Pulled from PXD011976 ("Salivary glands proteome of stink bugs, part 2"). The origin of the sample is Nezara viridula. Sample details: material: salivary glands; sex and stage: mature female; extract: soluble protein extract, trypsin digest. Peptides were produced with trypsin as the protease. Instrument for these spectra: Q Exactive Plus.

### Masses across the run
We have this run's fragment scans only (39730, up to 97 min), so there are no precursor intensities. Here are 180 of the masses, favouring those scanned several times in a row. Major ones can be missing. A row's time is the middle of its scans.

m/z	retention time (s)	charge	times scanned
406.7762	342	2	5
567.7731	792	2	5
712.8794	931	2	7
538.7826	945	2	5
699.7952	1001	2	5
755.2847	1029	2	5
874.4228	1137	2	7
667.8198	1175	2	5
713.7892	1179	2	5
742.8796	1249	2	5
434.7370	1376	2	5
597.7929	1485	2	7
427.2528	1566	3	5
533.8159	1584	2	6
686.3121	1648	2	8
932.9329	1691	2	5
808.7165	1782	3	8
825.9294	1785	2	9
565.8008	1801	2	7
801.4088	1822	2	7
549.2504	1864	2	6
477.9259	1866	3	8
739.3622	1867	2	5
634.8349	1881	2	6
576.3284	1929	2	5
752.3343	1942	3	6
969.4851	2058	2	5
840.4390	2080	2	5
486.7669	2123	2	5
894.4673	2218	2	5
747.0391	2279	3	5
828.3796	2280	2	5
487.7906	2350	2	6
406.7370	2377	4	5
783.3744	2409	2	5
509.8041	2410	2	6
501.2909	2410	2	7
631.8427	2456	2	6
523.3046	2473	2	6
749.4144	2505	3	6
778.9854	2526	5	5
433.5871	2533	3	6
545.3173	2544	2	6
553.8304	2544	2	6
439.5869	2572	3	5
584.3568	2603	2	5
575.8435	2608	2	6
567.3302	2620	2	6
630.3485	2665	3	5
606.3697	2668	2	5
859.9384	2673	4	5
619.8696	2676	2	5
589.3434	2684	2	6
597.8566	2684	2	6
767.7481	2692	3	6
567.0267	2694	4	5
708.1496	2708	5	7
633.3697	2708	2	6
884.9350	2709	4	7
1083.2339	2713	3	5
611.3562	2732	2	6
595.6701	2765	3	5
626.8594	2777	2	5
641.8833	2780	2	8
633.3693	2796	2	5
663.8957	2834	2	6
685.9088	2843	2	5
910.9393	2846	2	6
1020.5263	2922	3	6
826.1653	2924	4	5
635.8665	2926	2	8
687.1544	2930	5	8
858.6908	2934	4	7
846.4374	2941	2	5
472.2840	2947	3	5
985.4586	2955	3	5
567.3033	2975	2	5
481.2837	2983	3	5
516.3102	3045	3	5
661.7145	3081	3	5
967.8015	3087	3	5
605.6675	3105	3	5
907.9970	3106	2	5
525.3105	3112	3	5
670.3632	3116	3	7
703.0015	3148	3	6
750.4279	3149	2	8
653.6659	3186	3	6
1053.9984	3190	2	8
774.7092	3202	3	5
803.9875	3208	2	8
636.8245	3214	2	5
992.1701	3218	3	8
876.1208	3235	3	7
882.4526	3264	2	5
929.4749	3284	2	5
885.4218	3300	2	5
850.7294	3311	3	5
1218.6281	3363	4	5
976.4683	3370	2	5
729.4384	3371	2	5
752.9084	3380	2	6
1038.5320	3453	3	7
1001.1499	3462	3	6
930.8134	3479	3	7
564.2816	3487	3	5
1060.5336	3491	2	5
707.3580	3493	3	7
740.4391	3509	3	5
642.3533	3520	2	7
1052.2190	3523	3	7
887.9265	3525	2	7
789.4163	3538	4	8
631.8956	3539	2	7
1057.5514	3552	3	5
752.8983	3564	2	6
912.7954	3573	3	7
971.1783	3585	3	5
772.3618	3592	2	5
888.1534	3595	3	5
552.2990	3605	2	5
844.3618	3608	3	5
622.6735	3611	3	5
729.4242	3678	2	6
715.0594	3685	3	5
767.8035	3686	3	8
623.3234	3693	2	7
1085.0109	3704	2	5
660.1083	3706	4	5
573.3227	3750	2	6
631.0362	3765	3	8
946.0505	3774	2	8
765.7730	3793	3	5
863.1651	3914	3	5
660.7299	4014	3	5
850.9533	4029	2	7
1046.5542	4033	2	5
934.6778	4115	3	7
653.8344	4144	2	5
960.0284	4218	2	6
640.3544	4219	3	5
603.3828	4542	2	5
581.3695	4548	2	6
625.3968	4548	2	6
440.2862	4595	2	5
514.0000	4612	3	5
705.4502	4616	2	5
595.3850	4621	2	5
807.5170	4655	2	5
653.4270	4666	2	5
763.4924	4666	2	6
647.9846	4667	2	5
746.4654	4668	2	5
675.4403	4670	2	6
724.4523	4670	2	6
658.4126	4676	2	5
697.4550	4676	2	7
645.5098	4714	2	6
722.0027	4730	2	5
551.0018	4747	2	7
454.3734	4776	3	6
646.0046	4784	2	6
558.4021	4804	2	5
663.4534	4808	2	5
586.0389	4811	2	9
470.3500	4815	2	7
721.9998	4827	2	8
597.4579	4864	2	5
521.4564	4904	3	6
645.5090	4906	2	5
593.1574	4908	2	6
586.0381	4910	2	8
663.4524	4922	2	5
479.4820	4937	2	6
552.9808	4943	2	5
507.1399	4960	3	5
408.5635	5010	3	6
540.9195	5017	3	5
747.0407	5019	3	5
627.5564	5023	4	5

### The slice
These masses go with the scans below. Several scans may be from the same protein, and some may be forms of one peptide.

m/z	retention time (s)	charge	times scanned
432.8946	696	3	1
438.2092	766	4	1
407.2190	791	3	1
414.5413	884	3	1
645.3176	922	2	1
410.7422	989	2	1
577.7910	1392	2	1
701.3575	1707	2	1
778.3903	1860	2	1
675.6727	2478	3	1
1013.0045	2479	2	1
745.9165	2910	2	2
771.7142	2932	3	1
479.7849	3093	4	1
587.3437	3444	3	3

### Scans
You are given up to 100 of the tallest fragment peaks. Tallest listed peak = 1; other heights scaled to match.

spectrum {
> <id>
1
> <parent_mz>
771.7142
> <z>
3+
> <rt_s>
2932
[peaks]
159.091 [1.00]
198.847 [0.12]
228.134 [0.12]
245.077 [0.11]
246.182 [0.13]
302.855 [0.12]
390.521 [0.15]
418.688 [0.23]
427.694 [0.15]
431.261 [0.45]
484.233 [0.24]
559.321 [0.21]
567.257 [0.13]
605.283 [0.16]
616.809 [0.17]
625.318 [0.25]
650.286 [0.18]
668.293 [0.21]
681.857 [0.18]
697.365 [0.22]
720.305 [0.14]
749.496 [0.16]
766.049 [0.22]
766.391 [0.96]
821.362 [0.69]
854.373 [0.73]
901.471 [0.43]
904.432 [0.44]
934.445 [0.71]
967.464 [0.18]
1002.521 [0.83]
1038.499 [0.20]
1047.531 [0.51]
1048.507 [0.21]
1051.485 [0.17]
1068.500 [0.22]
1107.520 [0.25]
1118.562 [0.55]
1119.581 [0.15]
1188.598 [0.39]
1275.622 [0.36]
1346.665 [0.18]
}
Rank 1: HDNTVTWLASWTENVQGQVK (confidence 0.99)
Peak assignments:
mz,ion
159.091,immonium W
228.134,int. VQ
246.182,y2
418.688,b7-H2O++
427.694,b7++
431.261,y4
484.233,b8++
559.321,y5
567.257,b5
650.286,b6-H2O
668.293,b6
766.049,precursor-NH3+++
854.373,b7
901.471,y8
967.464,b8
1002.521,y9
1038.499,b9
1107.520,b10-H2O
1188.598,y10
1275.622,y11
1346.665,y12

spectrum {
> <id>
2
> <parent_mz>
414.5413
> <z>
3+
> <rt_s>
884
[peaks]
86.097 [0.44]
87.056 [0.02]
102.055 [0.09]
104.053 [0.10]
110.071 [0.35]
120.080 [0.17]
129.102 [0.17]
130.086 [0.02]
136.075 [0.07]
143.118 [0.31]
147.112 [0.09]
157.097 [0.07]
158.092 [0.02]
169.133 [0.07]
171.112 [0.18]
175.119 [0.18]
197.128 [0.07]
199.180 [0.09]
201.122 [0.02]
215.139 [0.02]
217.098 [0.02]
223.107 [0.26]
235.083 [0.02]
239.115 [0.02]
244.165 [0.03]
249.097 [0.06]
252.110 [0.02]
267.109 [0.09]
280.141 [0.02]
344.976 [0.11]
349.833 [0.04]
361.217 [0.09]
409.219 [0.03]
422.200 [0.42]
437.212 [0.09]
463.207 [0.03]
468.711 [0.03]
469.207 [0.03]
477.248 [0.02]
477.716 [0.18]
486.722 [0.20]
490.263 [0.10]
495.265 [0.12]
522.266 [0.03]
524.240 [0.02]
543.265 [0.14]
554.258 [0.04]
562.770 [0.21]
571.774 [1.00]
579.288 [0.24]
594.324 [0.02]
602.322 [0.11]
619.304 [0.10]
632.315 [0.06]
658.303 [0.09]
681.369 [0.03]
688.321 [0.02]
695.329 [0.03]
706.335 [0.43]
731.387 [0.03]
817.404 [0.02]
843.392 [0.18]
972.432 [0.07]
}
Rank 1: VGLEHSEESVR (confidence 0.99)
Peak assignments:
mz,ion
86.097,immonium L/I
102.055,immonium E
110.071,immonium H
129.102,a2
143.118,int. GL-CO
157.097,b2
158.092,y1-NH3
171.112,int. GL
175.119,y1
239.115,int. EH-CO
249.097,int. EH-H2O
267.109,int. EH
361.217,y3
422.200,y7++
437.212,int. GLEH
477.716,y8-H2O++
486.722,y8++
490.263,y4
543.265,y9++
562.770,y10-H2O++
571.774,y10++
619.304,y5
688.321,y6-H2O
706.335,y6
843.392,y7
972.432,y8

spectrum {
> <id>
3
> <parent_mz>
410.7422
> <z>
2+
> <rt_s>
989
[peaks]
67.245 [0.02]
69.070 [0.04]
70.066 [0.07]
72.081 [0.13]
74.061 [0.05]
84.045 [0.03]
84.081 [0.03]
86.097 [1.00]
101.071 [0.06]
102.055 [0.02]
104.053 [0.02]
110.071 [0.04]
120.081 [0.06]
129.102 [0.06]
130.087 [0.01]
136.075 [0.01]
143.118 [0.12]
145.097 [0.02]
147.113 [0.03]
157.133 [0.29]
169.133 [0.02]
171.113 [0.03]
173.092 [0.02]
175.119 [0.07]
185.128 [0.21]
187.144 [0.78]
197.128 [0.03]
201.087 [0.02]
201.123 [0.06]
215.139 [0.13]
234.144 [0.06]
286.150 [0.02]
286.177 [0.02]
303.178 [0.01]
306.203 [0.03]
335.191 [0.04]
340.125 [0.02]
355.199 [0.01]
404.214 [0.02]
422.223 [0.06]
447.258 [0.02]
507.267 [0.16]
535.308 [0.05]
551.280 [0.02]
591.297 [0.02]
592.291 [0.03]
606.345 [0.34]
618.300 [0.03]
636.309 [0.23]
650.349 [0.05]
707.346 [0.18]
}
Rank 1: TIALSTSK (confidence 0.99)
Peak assignments:
mz,ion
74.061,a1
84.081,immonium K-NH3
86.097,immonium L/I
129.102,y1-H2O
130.087,y1-NH3
147.113,y1
157.133,int. IA-CO
185.128,int. IA
187.144,a2
197.128,b2-H2O
201.123,int. LS
215.139,b2
234.144,y2
286.177,b3
335.191,y3
404.214,y4-H2O
422.223,y4
535.308,y5
606.345,y6

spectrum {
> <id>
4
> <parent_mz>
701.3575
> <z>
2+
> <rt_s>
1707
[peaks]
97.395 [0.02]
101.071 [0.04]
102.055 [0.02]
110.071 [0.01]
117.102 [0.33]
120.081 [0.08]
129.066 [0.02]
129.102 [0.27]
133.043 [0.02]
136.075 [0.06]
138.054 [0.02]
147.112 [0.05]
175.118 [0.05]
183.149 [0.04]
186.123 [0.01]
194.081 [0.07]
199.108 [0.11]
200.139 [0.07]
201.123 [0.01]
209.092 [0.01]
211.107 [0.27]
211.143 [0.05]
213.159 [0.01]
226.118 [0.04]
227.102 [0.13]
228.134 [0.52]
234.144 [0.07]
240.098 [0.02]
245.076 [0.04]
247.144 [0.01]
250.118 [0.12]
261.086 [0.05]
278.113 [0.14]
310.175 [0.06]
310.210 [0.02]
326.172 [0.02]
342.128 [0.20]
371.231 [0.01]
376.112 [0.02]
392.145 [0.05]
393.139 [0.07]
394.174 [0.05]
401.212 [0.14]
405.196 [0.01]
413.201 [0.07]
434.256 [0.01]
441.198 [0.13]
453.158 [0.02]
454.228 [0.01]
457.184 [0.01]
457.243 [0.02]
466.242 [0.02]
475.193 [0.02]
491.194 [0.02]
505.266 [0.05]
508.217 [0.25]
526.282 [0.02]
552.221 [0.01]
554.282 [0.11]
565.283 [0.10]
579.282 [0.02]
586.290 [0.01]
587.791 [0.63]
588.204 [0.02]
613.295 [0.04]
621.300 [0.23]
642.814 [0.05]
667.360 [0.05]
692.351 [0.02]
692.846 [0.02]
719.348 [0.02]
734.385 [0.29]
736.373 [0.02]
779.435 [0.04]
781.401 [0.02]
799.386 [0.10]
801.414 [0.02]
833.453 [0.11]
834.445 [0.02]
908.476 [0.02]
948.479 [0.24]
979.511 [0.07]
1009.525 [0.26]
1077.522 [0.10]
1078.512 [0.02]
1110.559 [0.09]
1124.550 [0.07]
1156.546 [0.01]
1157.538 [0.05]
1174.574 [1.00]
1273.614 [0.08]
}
Rank 1: VQPEDVLINC(cam)SK (confidence 0.99)
Peak assignments:
mz,ion
101.071,immonium Q
102.055,immonium E
129.102,y1-H2O
133.043,immonium C(cam)
147.112,y1
199.108,int. PE-CO
200.139,a2
209.092,int. PE-H2O
211.107,b2-NH3
213.159,int. VL
226.118,int. QP
227.102,int. PE
228.134,b2
234.144,y2
245.076,int. ED
342.128,int. PED
394.174,y3
441.198,int. PEDV
454.228,b4
475.193,int. INC(cam)S
491.194,y4-NH3
508.217,y4
554.282,int. PEDVL
579.282,y10-NH3++
587.791,y10++
621.300,y5
642.814,y11-H2O++
667.360,int. PEDVLI
692.351,precursor-H2O++
692.846,precursor-NH3++
734.385,y6
781.401,b7
833.453,y7
948.479,y8
1077.522,y9
1157.538,y10-NH3
1174.574,y10

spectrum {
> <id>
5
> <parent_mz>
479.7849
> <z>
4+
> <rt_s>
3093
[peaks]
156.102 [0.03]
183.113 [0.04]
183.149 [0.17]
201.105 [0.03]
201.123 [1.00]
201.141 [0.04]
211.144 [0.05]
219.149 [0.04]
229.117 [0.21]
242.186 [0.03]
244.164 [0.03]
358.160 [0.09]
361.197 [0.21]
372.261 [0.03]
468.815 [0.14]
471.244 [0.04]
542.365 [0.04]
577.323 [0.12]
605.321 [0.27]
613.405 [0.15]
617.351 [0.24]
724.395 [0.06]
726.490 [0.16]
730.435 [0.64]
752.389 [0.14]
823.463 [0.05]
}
Rank 1: RFGPFFVEPIIAGLKPK (confidence 0.99)
Peak assignments:
mz,ion
244.164,y2
361.197,b3
372.261,y3
468.815,y9++
542.365,y5
577.323,a5
605.321,b5
613.405,y6
724.395,a6
726.490,y7
752.389,b6

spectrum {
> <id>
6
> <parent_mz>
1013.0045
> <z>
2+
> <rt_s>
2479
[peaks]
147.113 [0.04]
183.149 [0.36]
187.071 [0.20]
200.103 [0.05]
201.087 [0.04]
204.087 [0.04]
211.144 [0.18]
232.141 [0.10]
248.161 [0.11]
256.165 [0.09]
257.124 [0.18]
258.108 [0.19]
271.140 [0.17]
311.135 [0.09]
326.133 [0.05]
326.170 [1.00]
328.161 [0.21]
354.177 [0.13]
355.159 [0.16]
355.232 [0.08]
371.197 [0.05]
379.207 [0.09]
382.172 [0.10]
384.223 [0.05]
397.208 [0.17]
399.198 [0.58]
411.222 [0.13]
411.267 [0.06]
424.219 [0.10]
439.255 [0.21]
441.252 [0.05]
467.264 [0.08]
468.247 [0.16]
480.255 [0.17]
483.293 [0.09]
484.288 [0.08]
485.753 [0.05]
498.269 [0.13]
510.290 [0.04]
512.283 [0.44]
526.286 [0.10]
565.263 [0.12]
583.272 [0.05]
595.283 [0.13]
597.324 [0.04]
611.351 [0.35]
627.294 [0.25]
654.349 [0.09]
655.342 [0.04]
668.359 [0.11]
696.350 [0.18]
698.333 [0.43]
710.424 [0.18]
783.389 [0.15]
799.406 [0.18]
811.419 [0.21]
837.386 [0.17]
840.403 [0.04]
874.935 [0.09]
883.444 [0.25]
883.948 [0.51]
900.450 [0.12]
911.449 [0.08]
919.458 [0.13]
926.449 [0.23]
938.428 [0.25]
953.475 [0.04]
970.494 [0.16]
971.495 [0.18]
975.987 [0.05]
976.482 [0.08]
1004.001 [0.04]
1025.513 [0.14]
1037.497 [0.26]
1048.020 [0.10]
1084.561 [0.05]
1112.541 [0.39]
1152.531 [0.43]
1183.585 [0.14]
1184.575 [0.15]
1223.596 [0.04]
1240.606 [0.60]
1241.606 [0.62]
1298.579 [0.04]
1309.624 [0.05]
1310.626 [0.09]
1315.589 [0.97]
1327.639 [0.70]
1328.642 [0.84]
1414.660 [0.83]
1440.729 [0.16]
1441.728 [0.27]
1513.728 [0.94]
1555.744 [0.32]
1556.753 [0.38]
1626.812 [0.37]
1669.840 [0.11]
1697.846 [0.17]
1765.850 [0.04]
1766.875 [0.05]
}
Rank 1: GAQAAIVVYDVTNQDTFGR (confidence 0.99)
Peak assignments:
mz,ion
232.141,y2
256.165,int. AAI
257.124,b3
271.140,int. AQA
311.135,b4-NH3
328.161,b4
355.232,int. AAIV
379.207,y3
382.172,b5-NH3
384.223,int. QAAI
399.198,b5
480.255,y4
484.288,a6
512.283,b6
595.283,y5
611.351,b7
710.424,b8
837.386,y7
938.428,y8
970.494,b10-H2O
971.495,b10-H2O 13C
975.987,y18-NH3++
976.482,y18-NH3++ 13C
1004.001,precursor-H2O++
1037.497,y9
1152.531,y10
1315.589,y11
1414.660,y12
1513.728,y13
1626.812,y14
1697.846,y15

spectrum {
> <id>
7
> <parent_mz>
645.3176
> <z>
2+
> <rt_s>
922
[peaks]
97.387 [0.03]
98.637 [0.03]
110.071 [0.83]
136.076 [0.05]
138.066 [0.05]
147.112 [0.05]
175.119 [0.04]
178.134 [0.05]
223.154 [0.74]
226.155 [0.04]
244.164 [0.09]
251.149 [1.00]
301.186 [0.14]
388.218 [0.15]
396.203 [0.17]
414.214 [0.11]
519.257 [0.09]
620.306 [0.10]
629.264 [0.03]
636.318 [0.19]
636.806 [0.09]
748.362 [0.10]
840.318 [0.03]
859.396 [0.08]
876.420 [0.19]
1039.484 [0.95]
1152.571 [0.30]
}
Rank 1: HLYQQTMSGPK (confidence 0.99)
Peak assignments:
mz,ion
110.071,immonium H
136.076,immonium Y
147.112,y1
223.154,a2
226.155,y2-H2O
244.164,y2
251.149,b2
301.186,y3
388.218,y4
396.203,b3-H2O
414.214,b3
519.257,y5
620.306,y6
636.318,precursor-H2O++
636.806,precursor-NH3++
748.362,y7
859.396,y8-NH3
876.420,y8
1039.484,y9
1152.571,y10

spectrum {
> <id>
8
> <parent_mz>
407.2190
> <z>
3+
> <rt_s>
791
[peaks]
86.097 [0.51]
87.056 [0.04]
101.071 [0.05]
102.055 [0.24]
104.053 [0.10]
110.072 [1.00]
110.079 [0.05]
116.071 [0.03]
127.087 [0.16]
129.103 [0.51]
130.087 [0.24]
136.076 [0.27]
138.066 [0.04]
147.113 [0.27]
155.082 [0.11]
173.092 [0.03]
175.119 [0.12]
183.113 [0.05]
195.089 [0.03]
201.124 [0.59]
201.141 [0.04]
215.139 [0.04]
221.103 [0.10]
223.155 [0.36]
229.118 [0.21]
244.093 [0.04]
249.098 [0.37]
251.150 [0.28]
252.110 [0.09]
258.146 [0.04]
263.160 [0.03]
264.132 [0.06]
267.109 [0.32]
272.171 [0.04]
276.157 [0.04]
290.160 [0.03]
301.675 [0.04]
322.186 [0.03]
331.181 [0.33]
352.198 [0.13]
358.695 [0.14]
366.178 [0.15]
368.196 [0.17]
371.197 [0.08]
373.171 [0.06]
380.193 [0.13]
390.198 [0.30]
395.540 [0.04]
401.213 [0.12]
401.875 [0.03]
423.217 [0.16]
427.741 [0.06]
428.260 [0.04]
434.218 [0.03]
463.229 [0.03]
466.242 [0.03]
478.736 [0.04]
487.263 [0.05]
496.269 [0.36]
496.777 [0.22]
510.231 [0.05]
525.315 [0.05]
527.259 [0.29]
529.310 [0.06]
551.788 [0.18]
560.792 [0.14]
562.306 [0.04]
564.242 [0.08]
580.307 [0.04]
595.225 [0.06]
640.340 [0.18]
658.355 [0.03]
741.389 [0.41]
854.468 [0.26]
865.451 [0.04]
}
Rank 1: VEHITLHNEK (confidence 0.99)
Peak assignments:
mz,ion
86.097,immonium L/I
87.056,immonium N
102.055,immonium E
110.072,immonium H
129.103,y1-H2O
130.087,y1-NH3
147.113,y1
201.124,a2
215.139,int. IT
223.155,int. HI-CO
229.118,b2
244.093,int. NE
249.098,int. EH-H2O
251.150,int. HI
252.110,int. HN
258.146,y2-H2O
264.132,y4++
267.109,int. EH
276.157,y2
331.181,y8+++
352.198,int. HIT
366.178,b3
371.197,y6++
373.171,y3-NH3
380.193,int. EHI
390.198,y3
401.213,precursor-H2O+++
427.741,y7++
466.242,int. TLHN
487.263,y8-H2O++
496.269,y8++
510.231,y4-NH3
527.259,y4
551.788,y9-H2O++
560.792,y9++
580.307,b5
640.340,y5
741.389,y6
854.468,y7

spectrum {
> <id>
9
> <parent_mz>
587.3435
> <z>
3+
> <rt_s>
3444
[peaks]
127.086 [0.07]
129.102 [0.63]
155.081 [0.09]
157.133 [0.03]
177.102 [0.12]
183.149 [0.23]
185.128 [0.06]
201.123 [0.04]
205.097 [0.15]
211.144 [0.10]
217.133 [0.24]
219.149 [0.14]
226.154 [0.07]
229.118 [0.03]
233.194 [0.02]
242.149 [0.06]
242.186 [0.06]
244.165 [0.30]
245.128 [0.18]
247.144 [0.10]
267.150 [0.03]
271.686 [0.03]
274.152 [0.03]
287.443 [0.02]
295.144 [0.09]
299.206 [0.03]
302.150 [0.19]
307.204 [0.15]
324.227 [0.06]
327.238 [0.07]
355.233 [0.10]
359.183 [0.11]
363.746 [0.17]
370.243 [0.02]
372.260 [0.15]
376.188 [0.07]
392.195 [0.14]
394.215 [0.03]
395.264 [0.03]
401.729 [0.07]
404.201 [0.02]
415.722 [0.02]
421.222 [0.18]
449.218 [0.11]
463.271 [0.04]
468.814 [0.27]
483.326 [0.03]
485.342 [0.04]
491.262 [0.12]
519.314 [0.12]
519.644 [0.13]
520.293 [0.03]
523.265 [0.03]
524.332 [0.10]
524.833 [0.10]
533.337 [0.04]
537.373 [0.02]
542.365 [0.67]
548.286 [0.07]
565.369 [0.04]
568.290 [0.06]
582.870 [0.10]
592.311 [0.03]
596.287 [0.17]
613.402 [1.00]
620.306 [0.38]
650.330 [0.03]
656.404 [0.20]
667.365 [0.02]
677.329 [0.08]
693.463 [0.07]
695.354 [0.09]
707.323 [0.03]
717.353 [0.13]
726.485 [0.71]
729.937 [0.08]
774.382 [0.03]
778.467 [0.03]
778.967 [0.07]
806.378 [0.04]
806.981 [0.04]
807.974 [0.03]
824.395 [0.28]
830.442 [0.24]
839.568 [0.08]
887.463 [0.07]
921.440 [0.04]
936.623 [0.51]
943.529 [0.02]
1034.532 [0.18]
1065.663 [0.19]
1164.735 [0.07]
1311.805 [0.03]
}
Against scan 5, the neutral mass is about 156.10 Da lighter. The peaks in common include scan 5's y2, y3, y5, y6, y7 and y9++. Moved by the same mass: that scan's b3 to 205.097 (b2 here), b5 to 449.218 (b4 here), b6 to 596.287 (b5 here).
Rank 1: FGPFFVEPIIAGLKPK (confidence 0.99)
Peak assignments:
mz,ion
127.086,int. GP-CO
129.102,y1-H2O
155.081,int. GP
157.133,int. IA-CO
177.102,a2
183.149,int. PI-CO
185.128,int. IA
201.123,int. VE-CO
205.097,b2
211.144,int. PI
217.133,int. PF-CO
219.149,int. FV-CO
226.154,y2-H2O
229.118,int. VE
242.149,int. IAG
242.186,int. LK
244.165,y2
245.128,int. PF
247.144,int. FV
267.150,int. FF-CO
271.686,y5++
274.152,a3
295.144,int. FF
299.206,int. GLK
302.150,b3
307.204,y6++
324.227,int. PII
355.233,y3-NH3
363.746,y7++
370.243,int. AGLK
372.260,y3
376.188,int. FVE
392.195,int. PFF
395.264,int. PIIA
421.222,a4
449.218,b4
468.814,y9++
485.342,y4
491.262,int. PFFV
519.314,y14+++
519.644,y14+++ 13C
524.332,y10-H2O++
524.833,y10-H2O++ 13C
533.337,y10++
542.365,y5
565.369,int. PIIAGL
568.290,a5
582.870,y11++
596.287,b5
613.402,y6
620.306,int. PFFVE
656.404,y12++
695.354,b6
726.485,y7
729.937,y13++
778.467,y14++
806.378,b7-H2O
806.981,y15++
824.395,b7
839.568,y8
921.440,b8
936.623,y9
1034.532,b9
1065.663,y10
1164.735,y11
1311.805,y12

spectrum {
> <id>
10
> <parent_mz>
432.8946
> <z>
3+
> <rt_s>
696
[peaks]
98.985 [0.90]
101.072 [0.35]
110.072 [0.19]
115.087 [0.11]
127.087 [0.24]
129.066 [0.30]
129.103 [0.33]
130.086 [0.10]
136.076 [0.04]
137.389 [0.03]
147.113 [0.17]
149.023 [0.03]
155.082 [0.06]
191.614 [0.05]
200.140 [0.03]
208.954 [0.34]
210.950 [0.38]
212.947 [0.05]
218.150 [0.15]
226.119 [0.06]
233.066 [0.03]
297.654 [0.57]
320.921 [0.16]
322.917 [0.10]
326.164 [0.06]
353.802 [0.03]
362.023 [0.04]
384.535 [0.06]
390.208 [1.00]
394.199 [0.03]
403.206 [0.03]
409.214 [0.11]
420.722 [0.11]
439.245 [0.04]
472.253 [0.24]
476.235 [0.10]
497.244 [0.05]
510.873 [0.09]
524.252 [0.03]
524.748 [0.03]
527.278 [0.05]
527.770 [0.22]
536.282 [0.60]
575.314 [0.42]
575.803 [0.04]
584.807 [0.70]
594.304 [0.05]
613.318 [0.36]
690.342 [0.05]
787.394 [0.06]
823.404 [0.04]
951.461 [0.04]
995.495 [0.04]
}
Rank 1: AGPQRPN(deam)GTAQAK (confidence 0.99)
Peak assignments:
mz,ion
101.072,a2
127.087,int. GP-CO
129.066,b2
129.103,y1-H2O
130.086,y1-NH3
147.113,y1
155.082,int. GP
200.140,y2-H2O
218.150,y2
226.119,b3
390.208,y11+++
394.199,y8++
409.214,y12+++
439.245,int. GPQR
472.253,y9++
476.235,b10++
497.244,int. QRPN(deam)
527.278,y10-H2O++
527.770,y10-NH3++
536.282,y10++
575.314,y6
575.803,y11-H2O++
584.807,y11++
594.304,int. PQRPN(deam)
613.318,y12++
690.342,y7
787.394,y8
951.461,b10

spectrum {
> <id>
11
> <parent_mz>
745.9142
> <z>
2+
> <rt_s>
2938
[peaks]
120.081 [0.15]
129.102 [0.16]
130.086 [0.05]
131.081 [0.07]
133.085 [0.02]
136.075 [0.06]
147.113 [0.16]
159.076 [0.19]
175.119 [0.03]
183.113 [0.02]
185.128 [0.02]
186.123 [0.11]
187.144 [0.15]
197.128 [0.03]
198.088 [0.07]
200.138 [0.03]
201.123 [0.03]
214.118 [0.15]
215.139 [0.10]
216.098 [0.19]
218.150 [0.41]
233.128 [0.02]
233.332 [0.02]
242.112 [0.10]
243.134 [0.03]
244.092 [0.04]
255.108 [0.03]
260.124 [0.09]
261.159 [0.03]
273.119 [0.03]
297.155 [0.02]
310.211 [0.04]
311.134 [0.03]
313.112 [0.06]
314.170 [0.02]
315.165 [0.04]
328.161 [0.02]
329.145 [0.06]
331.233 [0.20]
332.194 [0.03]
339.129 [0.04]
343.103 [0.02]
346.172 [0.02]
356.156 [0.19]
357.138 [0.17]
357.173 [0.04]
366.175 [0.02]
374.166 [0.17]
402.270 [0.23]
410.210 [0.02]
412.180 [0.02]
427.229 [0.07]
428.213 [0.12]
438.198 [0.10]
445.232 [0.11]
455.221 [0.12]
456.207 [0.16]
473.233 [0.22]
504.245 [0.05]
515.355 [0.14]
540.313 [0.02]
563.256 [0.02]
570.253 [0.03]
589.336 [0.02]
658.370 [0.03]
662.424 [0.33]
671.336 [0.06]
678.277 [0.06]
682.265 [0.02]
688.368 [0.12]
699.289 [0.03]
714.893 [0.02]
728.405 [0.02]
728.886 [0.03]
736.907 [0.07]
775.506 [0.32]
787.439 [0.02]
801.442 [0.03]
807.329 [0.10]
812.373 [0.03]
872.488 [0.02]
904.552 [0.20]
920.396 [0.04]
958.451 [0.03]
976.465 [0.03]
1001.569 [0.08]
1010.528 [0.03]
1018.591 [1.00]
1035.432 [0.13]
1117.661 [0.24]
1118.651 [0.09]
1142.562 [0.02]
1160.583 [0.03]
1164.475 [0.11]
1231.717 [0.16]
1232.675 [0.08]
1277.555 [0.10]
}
Rank 1: TGTNVNEIFLAIAK (confidence 0.99)
Peak assignments:
mz,ion
120.081,immonium F
129.102,y1-H2O
130.086,y1-NH3
131.081,a2
147.113,y1
159.076,b2
185.128,int. LA
186.123,int. NV-CO
198.088,int. TN-H2O
200.138,y2-H2O
201.123,y2-NH3
214.118,int. NV
215.139,int. EI-CO
216.098,int. TN
218.150,y2
242.112,b3-H2O
243.134,int. EI
244.092,int. NE
255.108,int. GTN-H2O
260.124,b3
261.159,int. IF
273.119,int. GTN
297.155,int. TNV-H2O
315.165,int. TNV
328.161,int. NVN
331.233,y3
332.194,int. FLA
346.172,a4
356.156,b4-H2O
357.138,b4-NH3
374.166,b4
402.270,y4
455.221,b5-H2O
456.207,b5-NH3
473.233,b5
504.245,int. NEIF
515.355,y5
570.253,b6-NH3
658.370,y12-NH3++
662.424,y6
699.289,b7-NH3
736.907,precursor-H2O++
775.506,y7
812.373,b8-NH3
904.552,y8
958.451,b9-H2O
976.465,b9
1001.569,y9-NH3
1018.591,y9
1117.661,y10
1160.583,b11

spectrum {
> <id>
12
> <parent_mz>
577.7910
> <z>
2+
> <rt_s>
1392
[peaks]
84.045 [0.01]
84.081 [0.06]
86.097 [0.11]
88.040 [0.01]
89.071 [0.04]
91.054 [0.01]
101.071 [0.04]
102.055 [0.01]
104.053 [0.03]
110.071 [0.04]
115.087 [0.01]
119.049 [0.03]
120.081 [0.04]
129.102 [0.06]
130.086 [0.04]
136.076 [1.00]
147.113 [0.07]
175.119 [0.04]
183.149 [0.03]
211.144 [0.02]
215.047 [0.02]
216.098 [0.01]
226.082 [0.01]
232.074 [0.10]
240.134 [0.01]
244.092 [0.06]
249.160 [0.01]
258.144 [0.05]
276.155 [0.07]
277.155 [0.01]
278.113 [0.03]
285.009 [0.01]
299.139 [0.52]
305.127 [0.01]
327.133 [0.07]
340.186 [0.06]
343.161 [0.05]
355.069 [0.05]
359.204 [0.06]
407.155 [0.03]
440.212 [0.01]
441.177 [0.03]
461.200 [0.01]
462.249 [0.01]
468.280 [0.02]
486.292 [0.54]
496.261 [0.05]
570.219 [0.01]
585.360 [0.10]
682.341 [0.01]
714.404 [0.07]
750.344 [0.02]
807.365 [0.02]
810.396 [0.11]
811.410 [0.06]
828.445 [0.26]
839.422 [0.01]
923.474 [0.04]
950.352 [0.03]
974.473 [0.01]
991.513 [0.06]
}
Rank 1: YYNEVPIEK (confidence 0.99)
Peak assignments:
mz,ion
84.045,immonium E-H2O
84.081,immonium K-NH3
86.097,immonium L/I
102.055,immonium E
129.102,y1-H2O
130.086,y1-NH3
136.076,immonium Y
147.113,y1
183.149,int. PI-CO
211.144,int. PI
216.098,int. NE-CO
226.082,int. NE-H2O
244.092,int. NE
258.144,y2-H2O
276.155,y2
278.113,int. YN
299.139,a2
327.133,b2
340.186,int. PIE
343.161,int. NEV
407.155,int. YNE
440.212,int. NEVP
441.177,b3
468.280,y4-H2O
486.292,y4
496.261,y8++
570.219,b4
585.360,y5
714.404,y6
828.445,y7
991.513,y8

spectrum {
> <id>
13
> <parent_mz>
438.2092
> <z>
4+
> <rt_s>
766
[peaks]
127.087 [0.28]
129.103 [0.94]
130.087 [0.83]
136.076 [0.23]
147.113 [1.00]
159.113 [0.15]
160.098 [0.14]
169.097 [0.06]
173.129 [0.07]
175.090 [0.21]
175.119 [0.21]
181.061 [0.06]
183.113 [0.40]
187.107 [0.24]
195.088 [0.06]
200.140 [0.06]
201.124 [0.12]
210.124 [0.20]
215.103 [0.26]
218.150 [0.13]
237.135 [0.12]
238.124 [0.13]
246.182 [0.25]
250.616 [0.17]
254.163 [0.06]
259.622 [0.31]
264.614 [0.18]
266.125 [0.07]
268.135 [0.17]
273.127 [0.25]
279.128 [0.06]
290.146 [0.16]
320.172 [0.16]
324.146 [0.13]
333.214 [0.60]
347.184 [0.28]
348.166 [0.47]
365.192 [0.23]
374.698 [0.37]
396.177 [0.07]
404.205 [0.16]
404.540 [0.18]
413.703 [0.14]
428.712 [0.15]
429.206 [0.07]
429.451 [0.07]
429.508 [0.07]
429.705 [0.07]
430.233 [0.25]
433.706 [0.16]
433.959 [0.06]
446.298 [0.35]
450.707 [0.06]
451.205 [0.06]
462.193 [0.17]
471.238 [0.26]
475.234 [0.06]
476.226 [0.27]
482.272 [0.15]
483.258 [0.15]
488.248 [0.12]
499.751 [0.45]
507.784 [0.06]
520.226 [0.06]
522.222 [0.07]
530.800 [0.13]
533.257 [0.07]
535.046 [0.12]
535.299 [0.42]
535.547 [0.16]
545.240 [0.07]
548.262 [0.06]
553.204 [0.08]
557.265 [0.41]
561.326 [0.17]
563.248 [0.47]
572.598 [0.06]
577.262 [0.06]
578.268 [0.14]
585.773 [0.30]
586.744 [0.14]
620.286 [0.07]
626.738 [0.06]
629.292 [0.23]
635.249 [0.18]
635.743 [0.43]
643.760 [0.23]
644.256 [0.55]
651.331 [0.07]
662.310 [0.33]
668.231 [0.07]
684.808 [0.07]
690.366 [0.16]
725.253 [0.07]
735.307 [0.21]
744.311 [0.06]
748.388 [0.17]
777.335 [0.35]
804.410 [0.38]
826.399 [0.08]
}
Rank 1: QVHQSGN(deam)GHNEDISVK (confidence 0.99)
Peak assignments:
mz,ion
129.103,y1-H2O
130.087,y1-NH3
147.113,y1
159.113,int. SV-CO
169.097,int. SV-H2O
173.129,int. IS-CO
183.113,int. IS-H2O
187.107,int. SV
195.088,int. GH
200.140,a2
201.124,int. IS
210.124,b2-H2O
237.135,int. VH
238.124,b4-H2O++
246.182,y2
266.125,int. HQ
333.214,y3
347.184,b3-H2O
348.166,b3-NH3
365.192,b3
396.177,b8-H2O++
433.706,precursor-H2O++++
433.959,precursor-H2O++++ 13C
446.298,y4
471.238,y8++
476.226,b4-NH3
499.751,y9++
522.222,b10-NH3++
548.262,y10-H2O++
557.265,y10++
561.326,y5
577.262,y11-NH3++
585.773,y11++
586.744,b11-NH3++
629.292,y12++
643.760,b12-H2O++
644.256,b12-NH3++
684.808,y13-NH3++
690.366,y6
735.307,b7-NH3
744.311,b14-NH3++
804.410,y7

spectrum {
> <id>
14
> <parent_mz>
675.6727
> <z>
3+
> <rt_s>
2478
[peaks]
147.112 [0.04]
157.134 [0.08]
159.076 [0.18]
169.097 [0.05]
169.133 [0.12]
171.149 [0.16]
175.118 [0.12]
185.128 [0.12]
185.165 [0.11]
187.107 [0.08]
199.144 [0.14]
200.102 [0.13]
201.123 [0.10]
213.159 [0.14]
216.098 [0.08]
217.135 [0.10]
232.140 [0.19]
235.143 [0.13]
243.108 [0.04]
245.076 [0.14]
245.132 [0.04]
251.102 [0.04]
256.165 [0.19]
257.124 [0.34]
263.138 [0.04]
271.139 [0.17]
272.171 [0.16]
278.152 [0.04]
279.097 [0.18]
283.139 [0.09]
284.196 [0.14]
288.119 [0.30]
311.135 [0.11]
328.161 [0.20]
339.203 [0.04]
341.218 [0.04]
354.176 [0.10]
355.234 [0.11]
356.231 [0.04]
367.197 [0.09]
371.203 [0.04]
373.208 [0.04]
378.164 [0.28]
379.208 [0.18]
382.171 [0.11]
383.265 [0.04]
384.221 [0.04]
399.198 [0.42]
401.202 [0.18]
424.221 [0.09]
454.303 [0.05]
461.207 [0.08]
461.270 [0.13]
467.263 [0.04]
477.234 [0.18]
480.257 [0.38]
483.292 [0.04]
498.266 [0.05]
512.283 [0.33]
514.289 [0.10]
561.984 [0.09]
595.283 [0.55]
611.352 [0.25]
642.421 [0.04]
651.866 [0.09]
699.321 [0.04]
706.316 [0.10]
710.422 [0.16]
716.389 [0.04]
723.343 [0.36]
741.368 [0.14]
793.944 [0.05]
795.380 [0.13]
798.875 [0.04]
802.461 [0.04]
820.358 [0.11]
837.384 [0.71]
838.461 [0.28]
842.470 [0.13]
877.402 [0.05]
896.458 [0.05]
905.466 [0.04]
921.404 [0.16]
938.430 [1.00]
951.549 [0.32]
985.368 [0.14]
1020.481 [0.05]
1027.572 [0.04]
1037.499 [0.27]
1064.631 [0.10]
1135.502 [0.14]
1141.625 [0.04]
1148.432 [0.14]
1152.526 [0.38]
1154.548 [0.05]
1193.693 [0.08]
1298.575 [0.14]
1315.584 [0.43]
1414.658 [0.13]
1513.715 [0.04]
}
Same neutral mass as scan 6, at another charge and at about the same time. The peaks in common include that scan's y5, y7, y8, y9, y10, y11, y12 and y13.
Rank 1: GAQAAIVVYDVTNQDTFGR (confidence 0.99)
Peak assignments:
mz,ion
157.134,int. AI-CO
171.149,int. VV-CO
175.118,y1
185.128,int. AI
185.165,int. IV-CO
199.144,int. VV
200.102,int. AQ
201.123,int. VT
213.159,int. IV
216.098,int. TN
232.140,y2
235.143,int. VY-CO
243.108,int. NQ
251.102,int. YD-CO
256.165,int. AAI
257.124,b3
263.138,int. VY
271.139,int. AQA
279.097,int. YD
284.196,int. AIV
311.135,b4-NH3
328.161,b4
355.234,int. AAIV
371.203,a5
378.164,int. VYD
379.208,y3
382.171,b5-NH3
383.265,int. AIVV
384.221,int. QAAI
399.198,b5
461.207,y8-NH3++
477.234,int. VVYD
480.257,y4
512.283,b6
595.283,y5
611.352,b7
699.321,y12-NH3++
706.316,y6-NH3
710.422,b8
723.343,y6
820.358,y7-NH3
837.384,y7
921.404,y8-NH3
938.430,y8
1020.481,y9-NH3
1037.499,y9
1135.502,y10-NH3
1152.526,y10
1315.584,y11
1414.658,y12
1513.715,y13

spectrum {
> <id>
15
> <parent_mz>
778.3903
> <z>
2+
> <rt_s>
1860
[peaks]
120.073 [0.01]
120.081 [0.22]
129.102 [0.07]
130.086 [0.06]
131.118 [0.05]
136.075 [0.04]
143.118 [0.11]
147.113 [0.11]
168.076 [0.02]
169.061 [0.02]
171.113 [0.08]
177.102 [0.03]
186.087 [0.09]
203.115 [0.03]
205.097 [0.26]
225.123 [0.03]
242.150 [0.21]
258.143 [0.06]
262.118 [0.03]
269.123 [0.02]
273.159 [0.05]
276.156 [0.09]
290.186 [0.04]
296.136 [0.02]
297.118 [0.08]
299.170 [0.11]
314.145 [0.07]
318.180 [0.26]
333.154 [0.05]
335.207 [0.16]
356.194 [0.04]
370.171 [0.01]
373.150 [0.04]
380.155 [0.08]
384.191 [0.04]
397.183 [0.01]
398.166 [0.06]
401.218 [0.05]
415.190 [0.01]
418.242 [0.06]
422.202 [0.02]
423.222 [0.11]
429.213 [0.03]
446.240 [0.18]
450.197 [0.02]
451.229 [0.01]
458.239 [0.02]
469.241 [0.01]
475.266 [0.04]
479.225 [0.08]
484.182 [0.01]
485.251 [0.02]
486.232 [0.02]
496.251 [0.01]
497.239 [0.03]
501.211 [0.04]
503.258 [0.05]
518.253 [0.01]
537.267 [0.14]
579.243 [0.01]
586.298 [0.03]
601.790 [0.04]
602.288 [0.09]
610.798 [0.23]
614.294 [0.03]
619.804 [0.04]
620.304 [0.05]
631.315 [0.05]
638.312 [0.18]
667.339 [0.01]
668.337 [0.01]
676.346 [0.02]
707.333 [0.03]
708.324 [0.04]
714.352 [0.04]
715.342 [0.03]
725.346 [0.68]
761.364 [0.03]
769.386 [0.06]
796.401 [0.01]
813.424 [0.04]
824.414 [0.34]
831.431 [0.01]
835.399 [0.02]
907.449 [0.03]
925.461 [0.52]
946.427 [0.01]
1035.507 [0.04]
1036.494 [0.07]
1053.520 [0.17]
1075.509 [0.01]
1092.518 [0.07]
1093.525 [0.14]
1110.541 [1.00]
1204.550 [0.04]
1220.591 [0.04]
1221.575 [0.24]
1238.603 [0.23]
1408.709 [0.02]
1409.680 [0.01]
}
Rank 1: FGIQGQTVSTNFEK (confidence 0.99)
Peak assignments:
mz,ion
120.081,immonium F
129.102,y1-H2O
130.086,y1-NH3
143.118,int. GI-CO
147.113,y1
171.113,int. GI
177.102,a2
186.087,int. QG
205.097,b2
242.150,int. IQ
258.143,y2-H2O
262.118,int. NF
276.156,y2
290.186,a3
299.170,int. GIQ
314.145,int. QGQ
318.180,b3
356.194,int. GIQG
415.190,int. QGQT
418.242,a4
423.222,y3
429.213,b4-NH3
446.240,b4
450.197,int. STNF
475.266,a5
485.251,b5-H2O
486.232,b5-NH3
503.258,b5
518.253,y9-H2O++
537.267,y4
610.798,y11-H2O++
614.294,b6-NH3
619.804,y11++
620.304,y5-H2O
631.315,b6
638.312,y5
667.339,y12-H2O++
676.346,y12++
707.333,y6-H2O
708.324,y6-NH3
714.352,b7-H2O
715.342,b7-NH3
725.346,y6
769.386,precursor-H2O++
813.424,b8-H2O
824.414,y7
831.431,b8
907.449,y8-H2O
925.461,y8
1035.507,y9-H2O
1036.494,y9-NH3
1053.520,y9
1093.525,y10-NH3
1110.541,y10
1220.591,y11-H2O
1221.575,y11-NH3
1238.603,y11
1408.709,y13
1409.680,b13

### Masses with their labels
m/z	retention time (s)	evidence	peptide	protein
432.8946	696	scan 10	AGPQRPN(deam)GTAQAK	small monomeric GTPase (A0A9P0GXN8)
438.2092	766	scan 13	QVHQSGN(deam)GHNEDISVK	Nuclear speckle splicing regulatory protein 1 N-terminal domain-containing protein (A0A9P0GXZ1)
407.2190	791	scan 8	VEHITLHNEK	DNA topoisomerase I (A0A9P0E795)
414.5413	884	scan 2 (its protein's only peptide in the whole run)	VGLEHSEESVR	FYVE-type domain-containing protein (A0A9P0HQP1) (rests on one peptide)
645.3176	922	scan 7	HLYQQTMSGPK	Nuclear speckle splicing regulatory protein 1 N-terminal domain-containing protein (A0A9P0GXZ1)
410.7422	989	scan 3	TIALSTSK	DNA topoisomerase I (A0A9P0E795)
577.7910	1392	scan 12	YYNEVPIEK	DNA topoisomerase I (A0A9P0E795)
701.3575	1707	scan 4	VQPEDVLINC(cam)SK	DNA topoisomerase I (A0A9P0E795)
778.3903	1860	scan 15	FGIQGQTVSTNFEK	Proteasome subunit beta (A0A9P0HLS9)
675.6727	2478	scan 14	GAQAAIVVYDVTNQDTFGR	small monomeric GTPase (A0A9P0GXN8)
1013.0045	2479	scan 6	GAQAAIVVYDVTNQDTFGR	small monomeric GTPase (A0A9P0GXN8)
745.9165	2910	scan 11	TGTNVNEIFLAIAK	small monomeric GTPase (A0A9P0GXN8)
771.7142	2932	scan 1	HDNTVTWLASWTENVQGQVK	DNA topoisomerase I (A0A9P0E795)
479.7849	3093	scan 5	RFGPFFVEPIIAGLKPK	Proteasome subunit beta (A0A9P0HLS9)
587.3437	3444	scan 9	FGPFFVEPIIAGLKPK	Proteasome subunit beta (A0A9P0HLS9)

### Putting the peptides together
- Scans 1, 3, 4, 8 and 12: 5 peptides of DNA topoisomerase I (NEZAVI_LOCUS265, A0A9P0E795). These scans cover residues 563-574, 592-611, 694-703, 722-730 and 897-904 of its 949 residues.
- Scans 5, 9 and 15: 3 peptides of Proteasome subunit beta (NEZAVI_LOCUS12772, A0A9P0HLS9). These scans cover residues 28-41 and 99-115 of its 205 residues.
- Scans 6, 10, 11 and 14: 3 peptides of small monomeric GTPase (NEZAVI_LOCUS2597, A0A9P0GXN8). These scans cover residues 5-17, 92-110 and 166-179 of its 213 residues.
- Scans 7 and 13: 2 peptides of Nuclear speckle splicing regulatory protein 1 N-terminal domain-containing protein (NEZAVI_LOCUS1485, A0A9P0GXZ1). These scans cover residues 166-176 and 200-215 of its 347 residues.